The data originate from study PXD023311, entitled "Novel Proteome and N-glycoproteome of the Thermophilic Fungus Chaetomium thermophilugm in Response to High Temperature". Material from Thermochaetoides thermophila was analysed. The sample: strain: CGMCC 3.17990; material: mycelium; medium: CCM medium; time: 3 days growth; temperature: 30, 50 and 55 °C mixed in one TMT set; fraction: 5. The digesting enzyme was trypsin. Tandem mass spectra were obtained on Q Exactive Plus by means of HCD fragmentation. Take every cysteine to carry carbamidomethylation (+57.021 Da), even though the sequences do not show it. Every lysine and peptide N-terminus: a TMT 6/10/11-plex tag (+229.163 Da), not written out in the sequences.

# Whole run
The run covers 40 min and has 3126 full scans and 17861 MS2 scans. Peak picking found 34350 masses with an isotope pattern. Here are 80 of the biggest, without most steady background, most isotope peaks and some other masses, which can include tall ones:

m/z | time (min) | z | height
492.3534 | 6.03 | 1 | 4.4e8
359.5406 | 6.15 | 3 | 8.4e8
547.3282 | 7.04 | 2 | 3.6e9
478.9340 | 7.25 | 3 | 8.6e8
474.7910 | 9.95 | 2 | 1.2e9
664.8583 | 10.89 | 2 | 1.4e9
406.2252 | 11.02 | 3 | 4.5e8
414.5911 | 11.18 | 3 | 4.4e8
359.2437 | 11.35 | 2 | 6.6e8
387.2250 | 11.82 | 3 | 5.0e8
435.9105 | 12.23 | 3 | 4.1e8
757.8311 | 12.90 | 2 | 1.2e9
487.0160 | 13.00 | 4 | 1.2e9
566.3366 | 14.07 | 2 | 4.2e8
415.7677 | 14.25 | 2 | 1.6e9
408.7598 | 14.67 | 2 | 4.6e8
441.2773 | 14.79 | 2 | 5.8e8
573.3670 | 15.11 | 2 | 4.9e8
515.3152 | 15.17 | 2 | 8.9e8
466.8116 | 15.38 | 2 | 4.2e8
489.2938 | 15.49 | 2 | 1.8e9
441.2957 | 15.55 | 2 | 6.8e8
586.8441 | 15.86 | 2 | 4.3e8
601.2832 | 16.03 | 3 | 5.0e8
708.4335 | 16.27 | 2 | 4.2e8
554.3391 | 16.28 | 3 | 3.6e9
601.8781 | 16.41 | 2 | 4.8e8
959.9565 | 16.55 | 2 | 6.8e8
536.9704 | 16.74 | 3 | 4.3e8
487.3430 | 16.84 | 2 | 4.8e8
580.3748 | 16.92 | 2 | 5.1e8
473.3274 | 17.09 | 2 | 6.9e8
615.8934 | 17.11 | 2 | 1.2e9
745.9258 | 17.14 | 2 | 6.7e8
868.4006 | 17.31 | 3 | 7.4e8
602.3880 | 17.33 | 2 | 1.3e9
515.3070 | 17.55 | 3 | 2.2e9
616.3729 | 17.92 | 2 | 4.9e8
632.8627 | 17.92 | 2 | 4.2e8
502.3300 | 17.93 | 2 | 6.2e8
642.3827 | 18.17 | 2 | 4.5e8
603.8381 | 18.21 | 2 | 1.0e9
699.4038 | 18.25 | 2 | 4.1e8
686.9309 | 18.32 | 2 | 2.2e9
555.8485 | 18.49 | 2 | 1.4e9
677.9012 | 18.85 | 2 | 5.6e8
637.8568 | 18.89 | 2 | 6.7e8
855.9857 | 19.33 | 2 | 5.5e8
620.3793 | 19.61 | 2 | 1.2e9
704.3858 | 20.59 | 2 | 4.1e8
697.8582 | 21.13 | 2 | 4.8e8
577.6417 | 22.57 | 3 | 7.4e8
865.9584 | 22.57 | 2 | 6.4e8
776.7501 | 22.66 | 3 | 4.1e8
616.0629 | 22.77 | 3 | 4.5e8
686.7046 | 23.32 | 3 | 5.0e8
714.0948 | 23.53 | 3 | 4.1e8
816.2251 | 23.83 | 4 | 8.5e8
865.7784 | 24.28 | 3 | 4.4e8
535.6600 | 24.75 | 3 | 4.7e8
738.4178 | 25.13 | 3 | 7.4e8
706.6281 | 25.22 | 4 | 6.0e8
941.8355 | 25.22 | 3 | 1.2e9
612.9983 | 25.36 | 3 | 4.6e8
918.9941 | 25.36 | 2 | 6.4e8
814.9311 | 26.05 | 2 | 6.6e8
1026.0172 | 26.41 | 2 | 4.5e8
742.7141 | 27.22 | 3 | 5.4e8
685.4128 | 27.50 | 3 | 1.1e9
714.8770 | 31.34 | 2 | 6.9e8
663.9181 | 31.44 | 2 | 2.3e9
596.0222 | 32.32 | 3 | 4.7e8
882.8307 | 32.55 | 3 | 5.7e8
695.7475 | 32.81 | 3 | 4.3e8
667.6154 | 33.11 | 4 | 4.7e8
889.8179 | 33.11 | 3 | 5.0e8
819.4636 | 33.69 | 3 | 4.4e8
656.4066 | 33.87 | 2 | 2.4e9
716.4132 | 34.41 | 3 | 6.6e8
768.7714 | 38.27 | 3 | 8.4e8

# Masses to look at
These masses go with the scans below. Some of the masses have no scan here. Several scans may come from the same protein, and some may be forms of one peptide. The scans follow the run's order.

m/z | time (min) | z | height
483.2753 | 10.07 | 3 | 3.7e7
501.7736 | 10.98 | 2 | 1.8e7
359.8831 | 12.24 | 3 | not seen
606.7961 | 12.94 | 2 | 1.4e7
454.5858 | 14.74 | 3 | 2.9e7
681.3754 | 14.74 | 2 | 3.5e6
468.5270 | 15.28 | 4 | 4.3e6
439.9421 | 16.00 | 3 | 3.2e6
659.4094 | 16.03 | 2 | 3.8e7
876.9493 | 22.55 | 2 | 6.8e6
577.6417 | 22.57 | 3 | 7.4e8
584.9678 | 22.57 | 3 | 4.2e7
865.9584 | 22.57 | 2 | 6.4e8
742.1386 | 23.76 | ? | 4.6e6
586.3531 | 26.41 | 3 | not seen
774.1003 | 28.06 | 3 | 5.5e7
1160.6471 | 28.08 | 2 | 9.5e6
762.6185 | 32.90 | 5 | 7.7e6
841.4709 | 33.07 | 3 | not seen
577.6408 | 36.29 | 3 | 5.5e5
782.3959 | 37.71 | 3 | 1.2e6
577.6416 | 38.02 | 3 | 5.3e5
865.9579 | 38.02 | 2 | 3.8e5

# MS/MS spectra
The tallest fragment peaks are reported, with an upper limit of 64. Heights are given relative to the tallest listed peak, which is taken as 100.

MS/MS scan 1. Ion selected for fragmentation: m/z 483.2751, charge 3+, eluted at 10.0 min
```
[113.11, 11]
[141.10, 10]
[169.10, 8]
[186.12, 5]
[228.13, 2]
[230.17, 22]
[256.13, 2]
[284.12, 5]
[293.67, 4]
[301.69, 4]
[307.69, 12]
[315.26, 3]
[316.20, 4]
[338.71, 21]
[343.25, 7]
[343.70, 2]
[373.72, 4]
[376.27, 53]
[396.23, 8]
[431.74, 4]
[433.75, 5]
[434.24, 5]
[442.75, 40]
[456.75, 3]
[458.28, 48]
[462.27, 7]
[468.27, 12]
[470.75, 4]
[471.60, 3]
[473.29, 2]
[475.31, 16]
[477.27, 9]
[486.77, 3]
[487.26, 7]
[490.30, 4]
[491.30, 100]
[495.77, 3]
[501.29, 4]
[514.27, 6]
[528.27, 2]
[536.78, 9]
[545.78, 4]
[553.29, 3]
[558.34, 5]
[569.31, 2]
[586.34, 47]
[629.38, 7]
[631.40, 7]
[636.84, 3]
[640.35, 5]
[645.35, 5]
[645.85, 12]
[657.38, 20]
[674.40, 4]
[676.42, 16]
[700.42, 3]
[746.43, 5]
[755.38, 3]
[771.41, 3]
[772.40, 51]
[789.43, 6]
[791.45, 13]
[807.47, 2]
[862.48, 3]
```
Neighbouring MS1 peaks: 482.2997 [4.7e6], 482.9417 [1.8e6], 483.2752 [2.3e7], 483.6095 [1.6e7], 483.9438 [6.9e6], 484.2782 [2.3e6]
Peptide call: not identified

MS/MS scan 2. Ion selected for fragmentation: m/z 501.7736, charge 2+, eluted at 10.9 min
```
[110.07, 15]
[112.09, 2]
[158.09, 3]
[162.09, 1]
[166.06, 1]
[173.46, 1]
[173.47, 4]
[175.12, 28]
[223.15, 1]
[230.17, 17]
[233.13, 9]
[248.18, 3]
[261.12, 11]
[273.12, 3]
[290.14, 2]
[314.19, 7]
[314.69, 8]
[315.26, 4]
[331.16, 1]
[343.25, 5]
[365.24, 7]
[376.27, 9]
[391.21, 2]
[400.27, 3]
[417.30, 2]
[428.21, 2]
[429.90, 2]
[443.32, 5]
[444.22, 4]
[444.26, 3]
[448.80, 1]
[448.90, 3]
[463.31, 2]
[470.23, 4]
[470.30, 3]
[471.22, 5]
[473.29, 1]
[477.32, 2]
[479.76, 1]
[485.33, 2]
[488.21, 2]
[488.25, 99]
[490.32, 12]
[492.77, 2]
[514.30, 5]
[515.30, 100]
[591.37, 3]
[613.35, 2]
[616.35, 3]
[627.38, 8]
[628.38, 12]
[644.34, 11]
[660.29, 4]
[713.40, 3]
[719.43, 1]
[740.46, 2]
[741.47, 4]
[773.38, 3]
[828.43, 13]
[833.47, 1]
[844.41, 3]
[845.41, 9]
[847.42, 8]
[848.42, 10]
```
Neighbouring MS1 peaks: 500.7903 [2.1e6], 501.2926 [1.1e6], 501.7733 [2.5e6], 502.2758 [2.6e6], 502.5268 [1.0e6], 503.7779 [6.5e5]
Peptide call: IGDPTDR [fairly confident, 95%]
Source protein: Tyrosine--tRNA ligase (CTHT_0059090, G0SD63, Chaetomium thermophilum)
Fragment assignments:
m/z 515.30: b3
m/z 488.25: y4
m/z 175.12: y1
m/z 230.17: intact tag
m/z 828.43: b6
m/z 471.22: y4-NH3
m/z 343.25: b1
m/z 315.26: a1
m/z 660.29: y6
m/z 470.23: y4-H2O
m/z 713.40: b5
m/z 273.12: y2-NH3
m/z 400.27: b2
m/z 158.09: y1-NH3
m/z 492.77: precursor-H2O++
m/z 112.09: Imm-R-NH3
m/z 290.14: y2

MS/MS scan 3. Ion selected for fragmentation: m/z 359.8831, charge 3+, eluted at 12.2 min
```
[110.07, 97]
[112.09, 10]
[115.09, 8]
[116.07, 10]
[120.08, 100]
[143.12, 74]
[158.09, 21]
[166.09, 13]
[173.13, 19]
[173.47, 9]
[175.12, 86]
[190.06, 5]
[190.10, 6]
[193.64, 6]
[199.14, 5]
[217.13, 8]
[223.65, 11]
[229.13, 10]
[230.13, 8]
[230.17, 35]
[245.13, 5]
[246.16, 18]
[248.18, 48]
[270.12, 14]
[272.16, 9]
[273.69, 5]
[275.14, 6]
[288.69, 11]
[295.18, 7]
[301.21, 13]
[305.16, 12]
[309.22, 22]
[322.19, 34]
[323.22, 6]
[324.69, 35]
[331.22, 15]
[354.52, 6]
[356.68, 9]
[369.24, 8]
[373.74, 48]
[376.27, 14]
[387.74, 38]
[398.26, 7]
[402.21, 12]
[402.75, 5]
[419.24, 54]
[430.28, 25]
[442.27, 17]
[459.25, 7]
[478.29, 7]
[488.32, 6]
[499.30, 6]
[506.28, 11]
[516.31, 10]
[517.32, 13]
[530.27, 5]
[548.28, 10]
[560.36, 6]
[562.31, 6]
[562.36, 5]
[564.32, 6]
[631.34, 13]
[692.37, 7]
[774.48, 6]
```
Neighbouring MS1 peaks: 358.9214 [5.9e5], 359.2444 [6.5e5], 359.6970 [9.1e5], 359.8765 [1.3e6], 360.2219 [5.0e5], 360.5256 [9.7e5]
Peptide call: RFDAIAR [tentative, 50%]
Source protein: Inhibitor of growth protein N-terminal histone-binding domain-containing protein (CTHT_0025240, G0S5X2, Chaetomium thermophilum), if the peptide is right
Fragment assignments:
m/z 120.08: Imm-F
m/z 175.12: y1
m/z 324.69: b3++
m/z 230.17: intact tag
m/z 430.28: y4
m/z 158.09: y1-NH3
m/z 246.16: y2
m/z 631.34: b3-NH3
m/z 516.31: b2-NH3
m/z 112.09: Imm-R-NH3
m/z 229.13: y2-NH3
m/z 692.37: y6
m/z 193.64: b1++

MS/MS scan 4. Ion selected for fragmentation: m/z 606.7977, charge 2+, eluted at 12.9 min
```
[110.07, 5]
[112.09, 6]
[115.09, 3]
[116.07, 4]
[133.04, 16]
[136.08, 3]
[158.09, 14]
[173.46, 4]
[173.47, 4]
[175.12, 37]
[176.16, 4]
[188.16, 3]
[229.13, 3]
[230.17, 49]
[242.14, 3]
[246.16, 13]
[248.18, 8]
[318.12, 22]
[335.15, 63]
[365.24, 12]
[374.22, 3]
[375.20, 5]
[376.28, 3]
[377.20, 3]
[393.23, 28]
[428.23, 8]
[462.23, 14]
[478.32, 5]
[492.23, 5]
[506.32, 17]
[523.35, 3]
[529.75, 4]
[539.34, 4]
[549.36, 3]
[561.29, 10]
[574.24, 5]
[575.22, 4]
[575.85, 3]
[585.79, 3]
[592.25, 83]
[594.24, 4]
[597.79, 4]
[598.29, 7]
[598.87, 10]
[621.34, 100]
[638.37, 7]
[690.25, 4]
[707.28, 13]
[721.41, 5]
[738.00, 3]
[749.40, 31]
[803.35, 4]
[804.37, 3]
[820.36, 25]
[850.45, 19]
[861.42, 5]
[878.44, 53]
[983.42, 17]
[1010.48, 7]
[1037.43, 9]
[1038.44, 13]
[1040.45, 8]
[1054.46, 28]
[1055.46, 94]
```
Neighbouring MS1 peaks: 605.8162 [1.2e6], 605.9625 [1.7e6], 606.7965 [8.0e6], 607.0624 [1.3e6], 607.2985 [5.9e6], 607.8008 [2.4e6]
Peptide call: YLDQECR [confident, 99%]
Source protein: [acyl-carrier-protein] S-malonyltransferase (CTHT_0045090, G0S9A1, Chaetomium thermophilum)
Fragment assignments:
m/z 621.34: b3
m/z 592.25: y4
m/z 335.15: y2
m/z 878.44: b5
m/z 230.17: intact tag
m/z 175.12: y1
m/z 749.40: b4
m/z 393.23: b1
m/z 820.36: y6
m/z 318.12: y2-NH3
m/z 850.45: a5
m/z 506.32: b2
m/z 133.04: Imm-C(cam)
m/z 158.09: y1-NH3
m/z 707.28: y5
m/z 365.24: a1
m/z 598.29: precursor-NH3++
m/z 112.09: Imm-R-NH3
m/z 574.24: y4-H2O
m/z 478.32: a2
m/z 861.42: b5-NH3
m/z 721.41: a4
m/z 575.22: y4-NH3
m/z 597.79: precursor-H2O++
m/z 690.25: y5-NH3
m/z 136.08: Imm-Y

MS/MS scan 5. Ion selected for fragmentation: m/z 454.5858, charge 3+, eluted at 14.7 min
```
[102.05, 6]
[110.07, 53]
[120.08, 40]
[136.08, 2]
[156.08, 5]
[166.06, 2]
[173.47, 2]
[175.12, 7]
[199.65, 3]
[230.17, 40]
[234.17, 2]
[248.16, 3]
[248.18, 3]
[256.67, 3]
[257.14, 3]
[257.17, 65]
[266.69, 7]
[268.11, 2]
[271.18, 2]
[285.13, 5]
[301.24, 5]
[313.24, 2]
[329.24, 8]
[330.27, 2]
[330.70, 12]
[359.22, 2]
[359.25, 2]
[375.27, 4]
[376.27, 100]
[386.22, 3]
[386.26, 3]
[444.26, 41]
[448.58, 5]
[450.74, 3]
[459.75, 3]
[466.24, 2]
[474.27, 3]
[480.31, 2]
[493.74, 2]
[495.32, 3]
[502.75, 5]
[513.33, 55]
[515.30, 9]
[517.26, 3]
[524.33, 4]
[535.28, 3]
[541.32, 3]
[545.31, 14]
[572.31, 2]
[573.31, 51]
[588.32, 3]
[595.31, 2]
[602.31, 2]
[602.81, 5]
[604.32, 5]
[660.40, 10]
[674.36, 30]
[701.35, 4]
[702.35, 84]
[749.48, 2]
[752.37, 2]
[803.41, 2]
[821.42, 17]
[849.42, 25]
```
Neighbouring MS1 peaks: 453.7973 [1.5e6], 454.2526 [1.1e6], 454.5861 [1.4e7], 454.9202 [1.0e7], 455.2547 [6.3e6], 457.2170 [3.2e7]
Peptide call: VDEEFHK [confident, 99%]
Source protein: DM2 domain-containing protein (CTHT_0007300, G0RYN3, Chaetomium thermophilum)
Fragment assignments:
m/z 376.27: y1
m/z 702.35: b4
m/z 257.17: y2++
m/z 513.33: y2
m/z 110.07: Imm-H
m/z 573.31: b3
m/z 444.26: b2
m/z 230.17: intact tag
m/z 120.08: Imm-F
m/z 674.36: a4
m/z 849.42: b5
m/z 821.42: a5
m/z 545.31: a3
m/z 330.70: y3++
m/z 660.40: y3
m/z 329.24: b1
m/z 102.05: Imm-E
m/z 285.13: int(FH)
m/z 448.58: precursor-H2O+++
m/z 301.24: a1
m/z 257.14: int(FH-CO)
m/z 450.74: y5-H2O++
m/z 386.22: y4-H2O++
m/z 517.26: y6++
m/z 459.75: y5++
m/z 495.32: y2-H2O
m/z 493.74: b6++
m/z 359.25: y1-NH3

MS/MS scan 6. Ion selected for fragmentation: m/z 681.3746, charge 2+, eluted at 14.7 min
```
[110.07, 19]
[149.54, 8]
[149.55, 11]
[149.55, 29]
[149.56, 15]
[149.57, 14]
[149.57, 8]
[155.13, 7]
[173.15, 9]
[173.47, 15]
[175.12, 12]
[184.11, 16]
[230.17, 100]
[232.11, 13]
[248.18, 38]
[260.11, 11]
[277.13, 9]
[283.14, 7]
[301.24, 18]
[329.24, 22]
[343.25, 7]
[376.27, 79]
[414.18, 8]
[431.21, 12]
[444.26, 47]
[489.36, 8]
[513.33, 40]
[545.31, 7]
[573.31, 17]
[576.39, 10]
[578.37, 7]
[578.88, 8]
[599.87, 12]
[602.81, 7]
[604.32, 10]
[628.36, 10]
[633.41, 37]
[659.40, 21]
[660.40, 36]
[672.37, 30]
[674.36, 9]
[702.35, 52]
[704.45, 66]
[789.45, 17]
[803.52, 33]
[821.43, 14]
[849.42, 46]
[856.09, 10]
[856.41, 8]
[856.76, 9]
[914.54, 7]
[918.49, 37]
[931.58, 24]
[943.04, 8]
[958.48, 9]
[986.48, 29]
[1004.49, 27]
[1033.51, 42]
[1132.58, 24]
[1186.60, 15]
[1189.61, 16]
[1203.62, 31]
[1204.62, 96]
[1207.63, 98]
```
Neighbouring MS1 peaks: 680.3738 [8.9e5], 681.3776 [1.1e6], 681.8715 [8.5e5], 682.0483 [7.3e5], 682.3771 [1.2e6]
The same neutral mass as scan 5, in a different charge state and at about the same time. Shared peaks include scan 5's b1, b2, b3, b4, b5, y1, y2 and y3.
Peptide call: VDEEFHK [confident, 99%]
Source protein: DM2 domain-containing protein (CTHT_0007300, G0RYN3, Chaetomium thermophilum)
Fragment assignments:
m/z 230.17: intact tag
m/z 376.27: y1
m/z 702.35: b4
m/z 444.26: b2
m/z 849.42: b5
m/z 1033.51: y6
m/z 513.33: y2
m/z 918.49: y5
m/z 660.40: y3
m/z 672.37: precursor-H2O++
m/z 986.48: b6
m/z 329.24: b1
m/z 110.07: Imm-H
m/z 301.24: a1
m/z 573.31: b3
m/z 789.45: y4
m/z 821.43: a5
m/z 674.36: a4
m/z 958.48: a6
m/z 414.18: int(EFH)
m/z 545.31: a3

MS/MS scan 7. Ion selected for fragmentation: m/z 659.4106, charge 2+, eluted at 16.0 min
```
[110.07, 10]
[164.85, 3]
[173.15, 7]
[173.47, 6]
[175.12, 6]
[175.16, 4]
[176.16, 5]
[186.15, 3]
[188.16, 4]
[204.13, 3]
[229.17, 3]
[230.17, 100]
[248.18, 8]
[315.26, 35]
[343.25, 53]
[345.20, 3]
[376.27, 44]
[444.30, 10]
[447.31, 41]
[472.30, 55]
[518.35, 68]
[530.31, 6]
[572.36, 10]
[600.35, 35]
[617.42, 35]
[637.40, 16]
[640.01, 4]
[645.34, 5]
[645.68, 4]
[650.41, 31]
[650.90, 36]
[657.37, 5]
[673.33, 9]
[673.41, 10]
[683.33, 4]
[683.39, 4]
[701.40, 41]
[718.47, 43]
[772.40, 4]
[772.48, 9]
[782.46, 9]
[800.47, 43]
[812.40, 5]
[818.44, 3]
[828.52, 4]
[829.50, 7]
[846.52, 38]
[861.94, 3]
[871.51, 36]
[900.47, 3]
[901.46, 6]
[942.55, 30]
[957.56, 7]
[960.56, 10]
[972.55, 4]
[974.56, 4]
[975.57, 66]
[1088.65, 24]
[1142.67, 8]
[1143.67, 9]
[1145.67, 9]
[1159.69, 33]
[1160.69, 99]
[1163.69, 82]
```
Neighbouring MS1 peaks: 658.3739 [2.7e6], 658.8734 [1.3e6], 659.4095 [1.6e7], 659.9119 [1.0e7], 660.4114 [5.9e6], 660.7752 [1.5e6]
Peptide call: IEQTVAAK [confident, 99%]
Source protein: Extracellular membrane protein CFEM domain-containing protein (CTHT_0031250, G0S4J7, Chaetomium thermophilum)
Fragment assignments:
m/z 230.17: intact tag
m/z 518.35: y3
m/z 975.57: y7
m/z 472.30: b2
m/z 343.25: b1
m/z 376.27: y1
m/z 800.47: b5
m/z 718.47: y5
m/z 701.40: b4
m/z 447.31: y2
m/z 846.52: y6
m/z 650.90: precursor-NH3++
m/z 871.51: b6
m/z 600.35: b3
m/z 315.26: a1
m/z 617.42: y4
m/z 650.41: precursor-H2O++
m/z 942.55: b7
m/z 444.30: a2
m/z 673.41: a4
m/z 572.36: a3
m/z 782.46: b5-H2O
m/z 772.48: a5
m/z 829.50: y6-NH3
m/z 957.56: y7-H2O
m/z 828.52: y6-H2O
m/z 683.39: b4-H2O

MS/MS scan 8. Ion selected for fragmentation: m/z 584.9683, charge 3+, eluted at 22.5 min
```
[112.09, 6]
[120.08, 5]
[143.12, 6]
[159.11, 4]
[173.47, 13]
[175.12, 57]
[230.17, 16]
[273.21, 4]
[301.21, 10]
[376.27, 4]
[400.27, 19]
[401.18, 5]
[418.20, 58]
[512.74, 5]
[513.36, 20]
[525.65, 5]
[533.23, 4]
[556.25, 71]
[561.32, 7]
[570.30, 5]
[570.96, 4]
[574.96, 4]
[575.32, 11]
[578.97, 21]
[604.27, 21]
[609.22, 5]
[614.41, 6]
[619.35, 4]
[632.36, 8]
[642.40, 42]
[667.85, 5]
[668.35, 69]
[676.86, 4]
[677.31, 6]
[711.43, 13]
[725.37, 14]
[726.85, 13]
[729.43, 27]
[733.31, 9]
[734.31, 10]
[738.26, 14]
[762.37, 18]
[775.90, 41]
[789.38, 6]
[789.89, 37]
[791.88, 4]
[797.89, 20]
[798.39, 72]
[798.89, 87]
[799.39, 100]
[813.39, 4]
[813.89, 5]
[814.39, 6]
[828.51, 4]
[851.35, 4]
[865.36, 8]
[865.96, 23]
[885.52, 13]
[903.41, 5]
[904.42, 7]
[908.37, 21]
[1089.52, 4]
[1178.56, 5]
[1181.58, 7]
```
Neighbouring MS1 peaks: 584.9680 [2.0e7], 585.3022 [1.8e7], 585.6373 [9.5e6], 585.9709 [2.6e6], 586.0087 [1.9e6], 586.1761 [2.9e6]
Peptide call: AVLESVGIEADNER and a sodium ion in place of a proton (+21.982 Da), position not fixed by the fragments [fairly confident, 90%]
Source protein: 60S acidic ribosomal protein P2-like protein (CTHT_0009060, G0S079, Chaetomium thermophilum)
Fragment assignments:
m/z 556.25: y10++
m/z 418.20: y3
m/z 175.12: y1
m/z 642.40: b4
m/z 729.43: b5
m/z 578.97: precursor-H2O+++
m/z 908.37: y8-NH3
m/z 604.27: y5
m/z 513.36: b3
m/z 400.27: b2
m/z 230.17: intact tag
m/z 738.26: y6-NH3
m/z 711.43: b5-H2O
m/z 726.85: y13++
m/z 885.52: b7
m/z 301.21: b1
m/z 112.09: Imm-R-NH3
m/z 614.41: a4
m/z 677.31: y12++
m/z 401.18: y3-NH3
m/z 512.74: y9++
m/z 533.23: y4
m/z 828.51: b6
m/z 851.35: y7-NH3
m/z 273.21: a1

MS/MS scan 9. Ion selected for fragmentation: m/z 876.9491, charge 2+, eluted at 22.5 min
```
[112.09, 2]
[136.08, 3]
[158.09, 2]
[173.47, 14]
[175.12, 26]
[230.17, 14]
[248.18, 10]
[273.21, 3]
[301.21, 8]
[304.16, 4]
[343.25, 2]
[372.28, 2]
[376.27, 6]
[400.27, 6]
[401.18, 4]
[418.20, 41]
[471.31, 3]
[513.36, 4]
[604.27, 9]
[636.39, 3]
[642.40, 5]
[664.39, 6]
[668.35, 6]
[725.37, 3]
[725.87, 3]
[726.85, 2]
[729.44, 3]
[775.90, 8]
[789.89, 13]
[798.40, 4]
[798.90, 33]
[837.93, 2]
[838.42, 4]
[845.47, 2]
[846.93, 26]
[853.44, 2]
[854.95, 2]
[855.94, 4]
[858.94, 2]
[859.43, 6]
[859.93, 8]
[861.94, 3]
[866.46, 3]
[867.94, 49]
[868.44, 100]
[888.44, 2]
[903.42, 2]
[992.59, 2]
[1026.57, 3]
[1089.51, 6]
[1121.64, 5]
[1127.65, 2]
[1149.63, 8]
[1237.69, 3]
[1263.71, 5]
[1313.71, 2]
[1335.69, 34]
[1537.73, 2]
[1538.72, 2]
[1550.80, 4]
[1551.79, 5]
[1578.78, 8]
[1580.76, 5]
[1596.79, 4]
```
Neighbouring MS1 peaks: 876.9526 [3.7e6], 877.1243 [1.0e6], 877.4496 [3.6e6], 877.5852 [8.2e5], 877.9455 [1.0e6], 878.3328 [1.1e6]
Same neutral mass as scan 8, in a different charge state and at about the same time. The peaks in common include scan 8's b2, b3, b4, b5, y1, y3, y5 and y13++.
Peptide call: AVLESVGIEADNER plus a sodium ion in place of a proton (+21.982 Da), site not determined [fairly confident, 90%]
Source protein: 60S acidic ribosomal protein P2-like protein (CTHT_0009060, G0S079, Chaetomium thermophilum)
Fragment assignments:
m/z 868.44: precursor-NH3++
m/z 867.94: precursor-H2O++
m/z 418.20: y3
m/z 1335.69: b11
m/z 175.12: y1
m/z 230.17: intact tag
m/z 604.27: y5
m/z 1149.63: b9
m/z 301.21: b1
m/z 1578.78: b13
m/z 400.27: b2
m/z 1121.64: a9
m/z 642.40: b4
m/z 304.16: y2
m/z 513.36: b3
m/z 401.18: y3-NH3
m/z 729.44: b5
m/z 273.21: a1
m/z 372.28: a2
m/z 112.09: Imm-R-NH3
m/z 158.09: y1-NH3
m/z 726.85: y13++

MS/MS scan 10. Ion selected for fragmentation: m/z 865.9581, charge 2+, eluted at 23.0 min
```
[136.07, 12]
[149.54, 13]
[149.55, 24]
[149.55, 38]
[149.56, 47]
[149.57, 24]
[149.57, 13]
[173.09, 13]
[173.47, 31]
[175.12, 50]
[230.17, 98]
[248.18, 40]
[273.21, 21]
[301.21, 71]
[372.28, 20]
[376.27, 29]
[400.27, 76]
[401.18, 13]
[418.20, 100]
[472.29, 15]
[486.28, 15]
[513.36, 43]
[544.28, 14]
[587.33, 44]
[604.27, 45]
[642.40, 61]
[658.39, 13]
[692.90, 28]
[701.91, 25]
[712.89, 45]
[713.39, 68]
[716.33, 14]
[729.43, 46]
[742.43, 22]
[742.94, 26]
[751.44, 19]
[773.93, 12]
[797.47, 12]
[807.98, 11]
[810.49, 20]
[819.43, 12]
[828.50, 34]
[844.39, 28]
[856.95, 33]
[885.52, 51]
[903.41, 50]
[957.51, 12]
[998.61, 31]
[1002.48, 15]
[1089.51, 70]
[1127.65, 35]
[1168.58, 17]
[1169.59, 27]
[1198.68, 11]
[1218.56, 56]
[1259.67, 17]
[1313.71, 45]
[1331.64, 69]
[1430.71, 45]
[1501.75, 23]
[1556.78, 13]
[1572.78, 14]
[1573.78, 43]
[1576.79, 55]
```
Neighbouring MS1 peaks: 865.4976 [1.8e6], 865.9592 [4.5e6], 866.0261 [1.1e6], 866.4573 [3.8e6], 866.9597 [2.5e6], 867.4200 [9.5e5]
Relative to scan 8, this peptide measures about 21.98 Da lighter. Recurring here: that scan's b3, b4, b5, b6, b7, y1, y3 and y5.
Peptide call: AVLESVGIEADNER [confident, 99%]
Source protein: 60S acidic ribosomal protein P2-like protein (CTHT_0009060, G0S079, Chaetomium thermophilum)
Fragment assignments:
m/z 418.20: y3
m/z 230.17: intact tag
m/z 400.27: b2
m/z 301.21: b1
m/z 1089.51: y10
m/z 1331.64: y12
m/z 642.40: b4
m/z 1218.56: y11
m/z 885.52: b7
m/z 175.12: y1
m/z 903.41: y8
m/z 729.43: b5
m/z 1430.71: y13
m/z 1313.71: b11
m/z 604.27: y5
m/z 513.36: b3
m/z 1127.65: b9
m/z 828.50: b6
m/z 856.95: precursor-H2O++
m/z 998.61: b8
m/z 273.21: a1
m/z 372.28: a2
m/z 810.49: b6-H2O
m/z 1002.48: y9
m/z 401.18: y3-NH3
m/z 1198.68: b10

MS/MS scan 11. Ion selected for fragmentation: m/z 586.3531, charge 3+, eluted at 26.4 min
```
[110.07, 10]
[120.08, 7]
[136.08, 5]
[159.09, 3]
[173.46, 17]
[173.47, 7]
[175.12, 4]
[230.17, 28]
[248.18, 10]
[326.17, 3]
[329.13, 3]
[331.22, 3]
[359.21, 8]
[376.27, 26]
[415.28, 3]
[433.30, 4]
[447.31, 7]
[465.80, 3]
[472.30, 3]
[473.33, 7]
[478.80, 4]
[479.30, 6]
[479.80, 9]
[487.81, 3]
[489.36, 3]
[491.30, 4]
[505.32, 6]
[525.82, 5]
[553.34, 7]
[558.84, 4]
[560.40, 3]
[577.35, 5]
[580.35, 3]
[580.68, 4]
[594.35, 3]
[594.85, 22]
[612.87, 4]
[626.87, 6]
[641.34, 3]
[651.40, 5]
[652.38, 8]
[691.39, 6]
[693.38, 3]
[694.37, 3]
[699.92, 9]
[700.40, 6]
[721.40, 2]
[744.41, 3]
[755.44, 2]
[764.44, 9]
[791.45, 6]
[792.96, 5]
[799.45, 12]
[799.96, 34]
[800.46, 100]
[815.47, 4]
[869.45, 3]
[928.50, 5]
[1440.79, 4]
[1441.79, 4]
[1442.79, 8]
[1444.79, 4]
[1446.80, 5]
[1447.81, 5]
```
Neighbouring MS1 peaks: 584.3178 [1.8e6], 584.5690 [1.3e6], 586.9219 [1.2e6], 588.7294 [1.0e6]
Peptide call: ELKEFFEK [confident, 99%]
Source protein: RNA splicing factor (Pad-1)-like protein (CTHT_0006960, G0RYJ9, Chaetomium thermophilum)
Fragment assignments:
m/z 230.17: intact tag
m/z 376.27: y1
m/z 799.45: y4
m/z 479.80: b4++
m/z 699.92: y7++
m/z 652.38: y3
m/z 359.21: b1
m/z 120.08: Imm-F
m/z 553.34: b5++
m/z 691.39: b7++
m/z 626.87: b6++
m/z 505.32: y2
m/z 928.50: y5
m/z 580.68: precursor-H2O+++ iso1
m/z 472.30: b2
m/z 415.28: b3++
m/z 580.35: precursor-H2O+++
m/z 331.22: a1

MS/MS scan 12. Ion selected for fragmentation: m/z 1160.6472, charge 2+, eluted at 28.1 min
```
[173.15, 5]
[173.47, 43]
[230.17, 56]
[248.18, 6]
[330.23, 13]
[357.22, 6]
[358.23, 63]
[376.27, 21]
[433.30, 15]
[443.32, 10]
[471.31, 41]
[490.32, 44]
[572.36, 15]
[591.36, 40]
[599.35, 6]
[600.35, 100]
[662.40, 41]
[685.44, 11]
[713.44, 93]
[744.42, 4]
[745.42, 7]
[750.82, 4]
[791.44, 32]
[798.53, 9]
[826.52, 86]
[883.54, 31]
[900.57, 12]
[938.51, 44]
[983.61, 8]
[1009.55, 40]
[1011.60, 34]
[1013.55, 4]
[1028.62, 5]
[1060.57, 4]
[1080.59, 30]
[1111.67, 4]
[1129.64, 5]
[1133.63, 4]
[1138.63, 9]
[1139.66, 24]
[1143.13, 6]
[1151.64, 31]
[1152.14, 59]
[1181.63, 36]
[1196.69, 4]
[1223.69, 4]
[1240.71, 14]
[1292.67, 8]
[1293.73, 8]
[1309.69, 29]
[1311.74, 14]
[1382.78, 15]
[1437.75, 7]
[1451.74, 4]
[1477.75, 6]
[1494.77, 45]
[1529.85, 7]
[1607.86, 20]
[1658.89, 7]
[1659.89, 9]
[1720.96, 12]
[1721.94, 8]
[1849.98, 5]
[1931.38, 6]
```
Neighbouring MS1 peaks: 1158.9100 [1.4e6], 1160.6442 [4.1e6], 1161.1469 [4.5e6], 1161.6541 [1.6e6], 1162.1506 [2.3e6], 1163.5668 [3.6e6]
Peptide call: QIELLGQQTAAFEATGGK [confident, 99%]
Source protein: PH domain-containing protein (CTHT_0043960, G0S8Z2, Chaetomium thermophilum)
Fragment assignments:
m/z 600.35: b3
m/z 713.44: b4
m/z 826.52: b5
m/z 358.23: b1
m/z 1152.14: precursor-NH3++
m/z 230.17: intact tag
m/z 1494.77: y13
m/z 490.32: y3
m/z 938.51: y7
m/z 662.40: y5
m/z 471.31: b2
m/z 1009.55: y8
m/z 591.36: y4
m/z 1181.63: y10
m/z 1011.60: b7
m/z 791.44: y6
m/z 883.54: b6
m/z 1151.64: precursor-H2O++
m/z 1080.59: y9
m/z 1309.69: y11
m/z 1139.66: b8
m/z 376.27: y1
m/z 1607.86: y14
m/z 1382.78: b11
m/z 433.30: y2
m/z 572.36: a3
m/z 1311.74: b10
m/z 1240.71: b9
m/z 330.23: a1
m/z 685.44: a4
m/z 443.32: a2
m/z 798.53: a5
m/z 1659.89: b13 iso1
m/z 1293.73: b10-H2O
m/z 983.61: a7
m/z 1292.67: y11-NH3
m/z 1437.75: y12
m/z 1529.85: b12
m/z 1658.89: b13
m/z 1477.75: y13-NH3
m/z 1849.98: y16
m/z 1223.69: b9-NH3
m/z 1111.67: a8

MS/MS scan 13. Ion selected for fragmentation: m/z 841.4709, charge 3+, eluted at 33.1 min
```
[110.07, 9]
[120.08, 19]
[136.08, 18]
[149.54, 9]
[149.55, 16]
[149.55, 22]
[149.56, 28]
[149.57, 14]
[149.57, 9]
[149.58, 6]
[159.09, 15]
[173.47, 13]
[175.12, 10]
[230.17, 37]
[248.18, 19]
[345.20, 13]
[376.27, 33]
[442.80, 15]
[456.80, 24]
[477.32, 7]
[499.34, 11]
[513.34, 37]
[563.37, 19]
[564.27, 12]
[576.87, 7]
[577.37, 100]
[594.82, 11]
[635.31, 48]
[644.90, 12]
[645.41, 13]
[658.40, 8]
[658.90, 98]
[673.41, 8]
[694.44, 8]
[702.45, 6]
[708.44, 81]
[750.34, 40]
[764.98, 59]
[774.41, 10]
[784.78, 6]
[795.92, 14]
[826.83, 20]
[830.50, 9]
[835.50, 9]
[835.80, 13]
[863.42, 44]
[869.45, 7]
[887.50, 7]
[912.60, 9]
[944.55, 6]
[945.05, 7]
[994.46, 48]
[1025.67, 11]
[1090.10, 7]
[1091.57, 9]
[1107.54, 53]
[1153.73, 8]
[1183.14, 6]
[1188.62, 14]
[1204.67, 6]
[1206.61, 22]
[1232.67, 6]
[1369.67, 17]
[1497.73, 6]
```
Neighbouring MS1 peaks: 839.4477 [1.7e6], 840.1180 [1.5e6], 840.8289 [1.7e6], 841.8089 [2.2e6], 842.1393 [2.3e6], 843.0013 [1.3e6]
Peptide call: DKPLIQYVLMIDAGSTGSR [confident, 99%]
Source protein: guanosine-diphosphatase (CTHT_0066010, G0SGE3, Chaetomium thermophilum)
Fragment assignments:
m/z 577.37: b6++
m/z 658.90: b7++
m/z 708.44: b8++
m/z 764.98: b9++
m/z 1107.54: y11
m/z 635.31: y7
m/z 994.46: y10
m/z 863.42: y9
m/z 750.34: y8
m/z 230.17: intact tag
m/z 513.34: b5++
m/z 456.80: b4++
m/z 1206.61: y12
m/z 136.08: Imm-Y
m/z 1369.67: y13
m/z 835.80: precursor-NH3+++
m/z 345.20: b1
m/z 564.27: y6
m/z 1025.67: b5
m/z 175.12: y1
m/z 912.60: b4
m/z 830.50: b10++
m/z 1153.73: b6
m/z 945.05: b12++ iso1
m/z 702.45: b2
m/z 1497.73: y14
m/z 944.55: b12++

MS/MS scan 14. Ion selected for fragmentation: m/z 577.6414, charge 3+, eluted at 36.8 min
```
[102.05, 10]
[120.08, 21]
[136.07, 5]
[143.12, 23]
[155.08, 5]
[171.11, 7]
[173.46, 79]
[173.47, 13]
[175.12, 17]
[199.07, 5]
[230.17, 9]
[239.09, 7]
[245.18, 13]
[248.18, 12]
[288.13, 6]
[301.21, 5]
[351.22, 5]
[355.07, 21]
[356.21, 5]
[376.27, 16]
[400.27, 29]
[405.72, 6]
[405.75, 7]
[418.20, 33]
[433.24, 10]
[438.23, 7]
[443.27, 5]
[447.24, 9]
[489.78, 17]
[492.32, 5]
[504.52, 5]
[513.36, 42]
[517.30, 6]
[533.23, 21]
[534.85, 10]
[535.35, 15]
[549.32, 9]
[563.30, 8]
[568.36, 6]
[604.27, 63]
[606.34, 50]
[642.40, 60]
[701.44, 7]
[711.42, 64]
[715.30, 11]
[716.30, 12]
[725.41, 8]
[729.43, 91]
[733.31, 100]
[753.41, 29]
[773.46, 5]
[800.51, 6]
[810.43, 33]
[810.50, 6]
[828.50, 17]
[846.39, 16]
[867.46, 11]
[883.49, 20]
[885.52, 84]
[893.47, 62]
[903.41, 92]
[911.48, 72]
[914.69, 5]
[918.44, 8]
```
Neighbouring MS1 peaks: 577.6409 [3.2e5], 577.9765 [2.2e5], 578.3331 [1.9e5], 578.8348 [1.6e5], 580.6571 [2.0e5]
Same neutral mass as scan 10, in a different charge state, but 14 min later. The peaks in common include that scan's b4, b5, b6, b7, y1, y3, y5 and y8.
Peptide call: AVLESVGIEADNER [confident, 99%]
Source protein: 60S acidic ribosomal protein P2-like protein (CTHT_0009060, G0S079, Chaetomium thermophilum)
Fragment assignments:
m/z 733.31: y6
m/z 903.41: y8
m/z 729.43: b5
m/z 885.52: b7
m/z 711.42: b5-H2O
m/z 604.27: y5
m/z 642.40: b4
m/z 513.36: b3
m/z 418.20: y3
m/z 400.27: b2
m/z 143.12: int(GI-CO)
m/z 533.23: y4
m/z 175.12: y1
m/z 828.50: b6
m/z 846.39: y7
m/z 715.30: y6-H2O
m/z 102.05: Imm-E
m/z 230.17: intact tag
m/z 171.11: int(GI)
m/z 701.44: a5
m/z 800.51: a6
m/z 301.21: b1

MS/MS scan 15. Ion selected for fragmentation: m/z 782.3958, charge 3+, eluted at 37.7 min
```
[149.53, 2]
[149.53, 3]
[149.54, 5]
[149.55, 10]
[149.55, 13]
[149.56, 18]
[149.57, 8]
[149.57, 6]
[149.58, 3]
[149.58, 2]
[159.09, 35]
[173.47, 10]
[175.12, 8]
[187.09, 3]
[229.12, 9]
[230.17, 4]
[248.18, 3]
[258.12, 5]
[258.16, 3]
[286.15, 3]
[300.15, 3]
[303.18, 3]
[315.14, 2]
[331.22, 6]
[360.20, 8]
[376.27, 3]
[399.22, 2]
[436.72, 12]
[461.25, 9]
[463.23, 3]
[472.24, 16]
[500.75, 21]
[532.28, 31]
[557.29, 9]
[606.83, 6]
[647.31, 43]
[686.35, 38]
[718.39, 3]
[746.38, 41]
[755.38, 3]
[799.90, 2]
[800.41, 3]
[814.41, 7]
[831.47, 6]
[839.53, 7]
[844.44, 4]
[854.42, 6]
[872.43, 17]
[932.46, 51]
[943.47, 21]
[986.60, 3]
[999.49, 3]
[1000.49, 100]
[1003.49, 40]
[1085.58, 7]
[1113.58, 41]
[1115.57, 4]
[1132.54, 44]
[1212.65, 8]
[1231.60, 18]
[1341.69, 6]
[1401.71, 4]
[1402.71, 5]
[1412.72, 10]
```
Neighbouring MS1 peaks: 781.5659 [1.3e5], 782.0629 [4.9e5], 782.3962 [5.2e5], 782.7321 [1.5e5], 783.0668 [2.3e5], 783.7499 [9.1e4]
Peptide call: TPEEWAGLVEAWVDATGQR via the M+1 peak [confident, 99%]
Source protein: ESCRT-II complex subunit VPS25 (CTHT_0043710, G0S8W9, Chaetomium thermophilum)
Fragment assignments:
m/z 1000.49: b7
m/z 932.46: y8
m/z 1132.54: y10
m/z 647.31: y6
m/z 746.38: y7
m/z 1113.58: b8
m/z 1003.49: y9
m/z 686.35: b4
m/z 159.09: Imm-W
m/z 532.28: y5
m/z 943.47: b6
m/z 1231.60: y11
m/z 872.43: b5
m/z 1412.72: b11
m/z 229.12: int(VE)
m/z 461.25: y4
m/z 360.20: y3
m/z 1212.65: b9
m/z 175.12: y1
m/z 1085.58: a8
m/z 331.22: b1
m/z 854.42: b5-H2O
m/z 1341.69: b10
m/z 1402.71: y13 iso1
m/z 258.12: int(WA)
m/z 230.17: intact tag
m/z 1401.71: y13
m/z 844.44: a5
m/z 300.15: int(VEA)
m/z 303.18: y2
m/z 286.15: y2-NH3
m/z 315.14: int(WAG)
m/z 399.22: int(GLVE)

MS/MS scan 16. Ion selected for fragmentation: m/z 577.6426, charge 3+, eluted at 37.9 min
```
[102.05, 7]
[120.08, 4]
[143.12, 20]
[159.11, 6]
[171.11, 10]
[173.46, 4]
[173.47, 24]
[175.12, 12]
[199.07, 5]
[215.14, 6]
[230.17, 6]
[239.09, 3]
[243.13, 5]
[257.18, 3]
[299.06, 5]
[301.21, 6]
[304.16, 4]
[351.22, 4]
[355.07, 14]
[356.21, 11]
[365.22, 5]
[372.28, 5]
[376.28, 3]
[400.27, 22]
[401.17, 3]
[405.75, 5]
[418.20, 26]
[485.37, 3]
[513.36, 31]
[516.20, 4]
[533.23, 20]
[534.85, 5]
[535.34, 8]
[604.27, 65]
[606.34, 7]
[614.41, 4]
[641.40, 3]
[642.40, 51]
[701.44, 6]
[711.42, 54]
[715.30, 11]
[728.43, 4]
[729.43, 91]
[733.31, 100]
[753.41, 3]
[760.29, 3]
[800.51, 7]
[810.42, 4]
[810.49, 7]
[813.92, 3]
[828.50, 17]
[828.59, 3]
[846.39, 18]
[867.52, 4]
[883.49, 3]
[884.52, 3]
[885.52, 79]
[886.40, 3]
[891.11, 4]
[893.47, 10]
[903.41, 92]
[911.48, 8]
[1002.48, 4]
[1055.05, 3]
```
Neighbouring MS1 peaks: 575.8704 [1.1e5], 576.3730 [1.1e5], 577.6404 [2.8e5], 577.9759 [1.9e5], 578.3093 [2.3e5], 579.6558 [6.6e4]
The same precursor as scan 14. The peaks in common include that scan's b7, y1, y3, y4, y5, y6, y7 and y8.
Peptide call: AVLESVGIEADNER [confident, 99%]
Source protein: 60S acidic ribosomal protein P2-like protein (CTHT_0009060, G0S079, Chaetomium thermophilum)
Fragment assignments:
m/z 733.31: y6
m/z 903.41: y8
m/z 729.43: b5
m/z 885.52: b7
m/z 604.27: y5
m/z 711.42: b5-H2O
m/z 642.40: b4
m/z 513.36: b3
m/z 418.20: y3
m/z 400.27: b2
m/z 533.23: y4
m/z 143.12: int(GI-CO)
m/z 846.39: y7
m/z 828.50: b6
m/z 175.12: y1
m/z 715.30: y6-H2O
m/z 171.11: int(GI)
m/z 810.49: b6-H2O
m/z 102.05: Imm-E
m/z 800.51: a6
m/z 230.17: intact tag
m/z 701.44: a5
m/z 301.21: b1
m/z 215.14: int(LE-CO)
m/z 372.28: a2
m/z 243.13: int(LE)
m/z 867.52: b7-H2O
m/z 516.20: y4-NH3
m/z 304.16: y2
m/z 614.41: a4
m/z 1002.48: y9
m/z 485.37: a3
m/z 401.17: y3-NH3

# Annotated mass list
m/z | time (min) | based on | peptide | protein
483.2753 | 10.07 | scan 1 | no label | -
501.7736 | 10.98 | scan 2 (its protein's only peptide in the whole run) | IGDPTDR | Tyrosine--tRNA ligase (G0SD63) (rests on one peptide)
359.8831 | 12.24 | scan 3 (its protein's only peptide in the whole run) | RFDAIAR (uncertain) | Inhibitor of growth protein N-terminal histone-binding domain-containing protein (G0S5X2), if the peptide is right (rests on one peptide)
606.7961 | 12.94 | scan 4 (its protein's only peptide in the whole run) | YLDQECR | [acyl-carrier-protein] S-malonyltransferase (G0S9A1) (rests on one peptide)
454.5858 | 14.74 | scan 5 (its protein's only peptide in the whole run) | VDEEFHK | DM2 domain-containing protein (G0RYN3) (rests on one peptide)
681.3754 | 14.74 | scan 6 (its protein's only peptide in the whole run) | VDEEFHK | DM2 domain-containing protein (G0RYN3) (rests on one peptide)
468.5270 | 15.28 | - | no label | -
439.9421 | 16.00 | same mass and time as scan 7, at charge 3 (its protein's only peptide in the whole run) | IEQTVAAK | Extracellular membrane protein CFEM domain-containing protein (G0S4J7) (rests on one peptide)
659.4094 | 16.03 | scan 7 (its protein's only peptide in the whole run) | IEQTVAAK | Extracellular membrane protein CFEM domain-containing protein (G0S4J7) (rests on one peptide)
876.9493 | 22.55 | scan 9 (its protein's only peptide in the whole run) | AVLESVGIEADNER with a sodium ion in place of a proton (+21.982 Da); the site is not settled | 60S acidic ribosomal protein P2-like protein (G0S079) (rests on one peptide)
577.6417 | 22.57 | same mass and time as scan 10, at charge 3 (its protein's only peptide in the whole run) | AVLESVGIEADNER | 60S acidic ribosomal protein P2-like protein (G0S079) (rests on one peptide)
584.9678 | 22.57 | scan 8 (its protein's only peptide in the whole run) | AVLESVGIEADNER and a sodium ion in place of a proton (+21.982 Da), position not fixed by the fragments | 60S acidic ribosomal protein P2-like protein (G0S079) (rests on one peptide)
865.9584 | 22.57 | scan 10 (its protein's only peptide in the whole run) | AVLESVGIEADNER | 60S acidic ribosomal protein P2-like protein (G0S079) (rests on one peptide)
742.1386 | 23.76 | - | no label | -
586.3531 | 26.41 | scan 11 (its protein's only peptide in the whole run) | ELKEFFEK | RNA splicing factor (Pad-1)-like protein (G0RYJ9) (rests on one peptide)
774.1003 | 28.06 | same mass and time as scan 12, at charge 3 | QIELLGQQTAAFEATGGK | PH domain-containing protein (G0S8Z2)
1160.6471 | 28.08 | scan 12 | QIELLGQQTAAFEATGGK | PH domain-containing protein (G0S8Z2)
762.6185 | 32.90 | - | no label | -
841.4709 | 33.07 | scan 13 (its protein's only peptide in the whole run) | DKPLIQYVLMIDAGSTGSR | guanosine-diphosphatase (G0SGE3) (rests on one peptide)
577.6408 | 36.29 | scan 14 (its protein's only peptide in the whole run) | AVLESVGIEADNER | 60S acidic ribosomal protein P2-like protein (G0S079) (rests on one peptide)
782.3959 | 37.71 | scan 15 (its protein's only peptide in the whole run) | TPEEWAGLVEAWVDATGQR via the M+1 peak | ESCRT-II complex subunit VPS25 (G0S8W9) (rests on one peptide)
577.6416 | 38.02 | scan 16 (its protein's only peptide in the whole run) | AVLESVGIEADNER | 60S acidic ribosomal protein P2-like protein (G0S079) (rests on one peptide)
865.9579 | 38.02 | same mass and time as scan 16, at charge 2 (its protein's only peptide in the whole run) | AVLESVGIEADNER | 60S acidic ribosomal protein P2-like protein (G0S079) (rests on one peptide)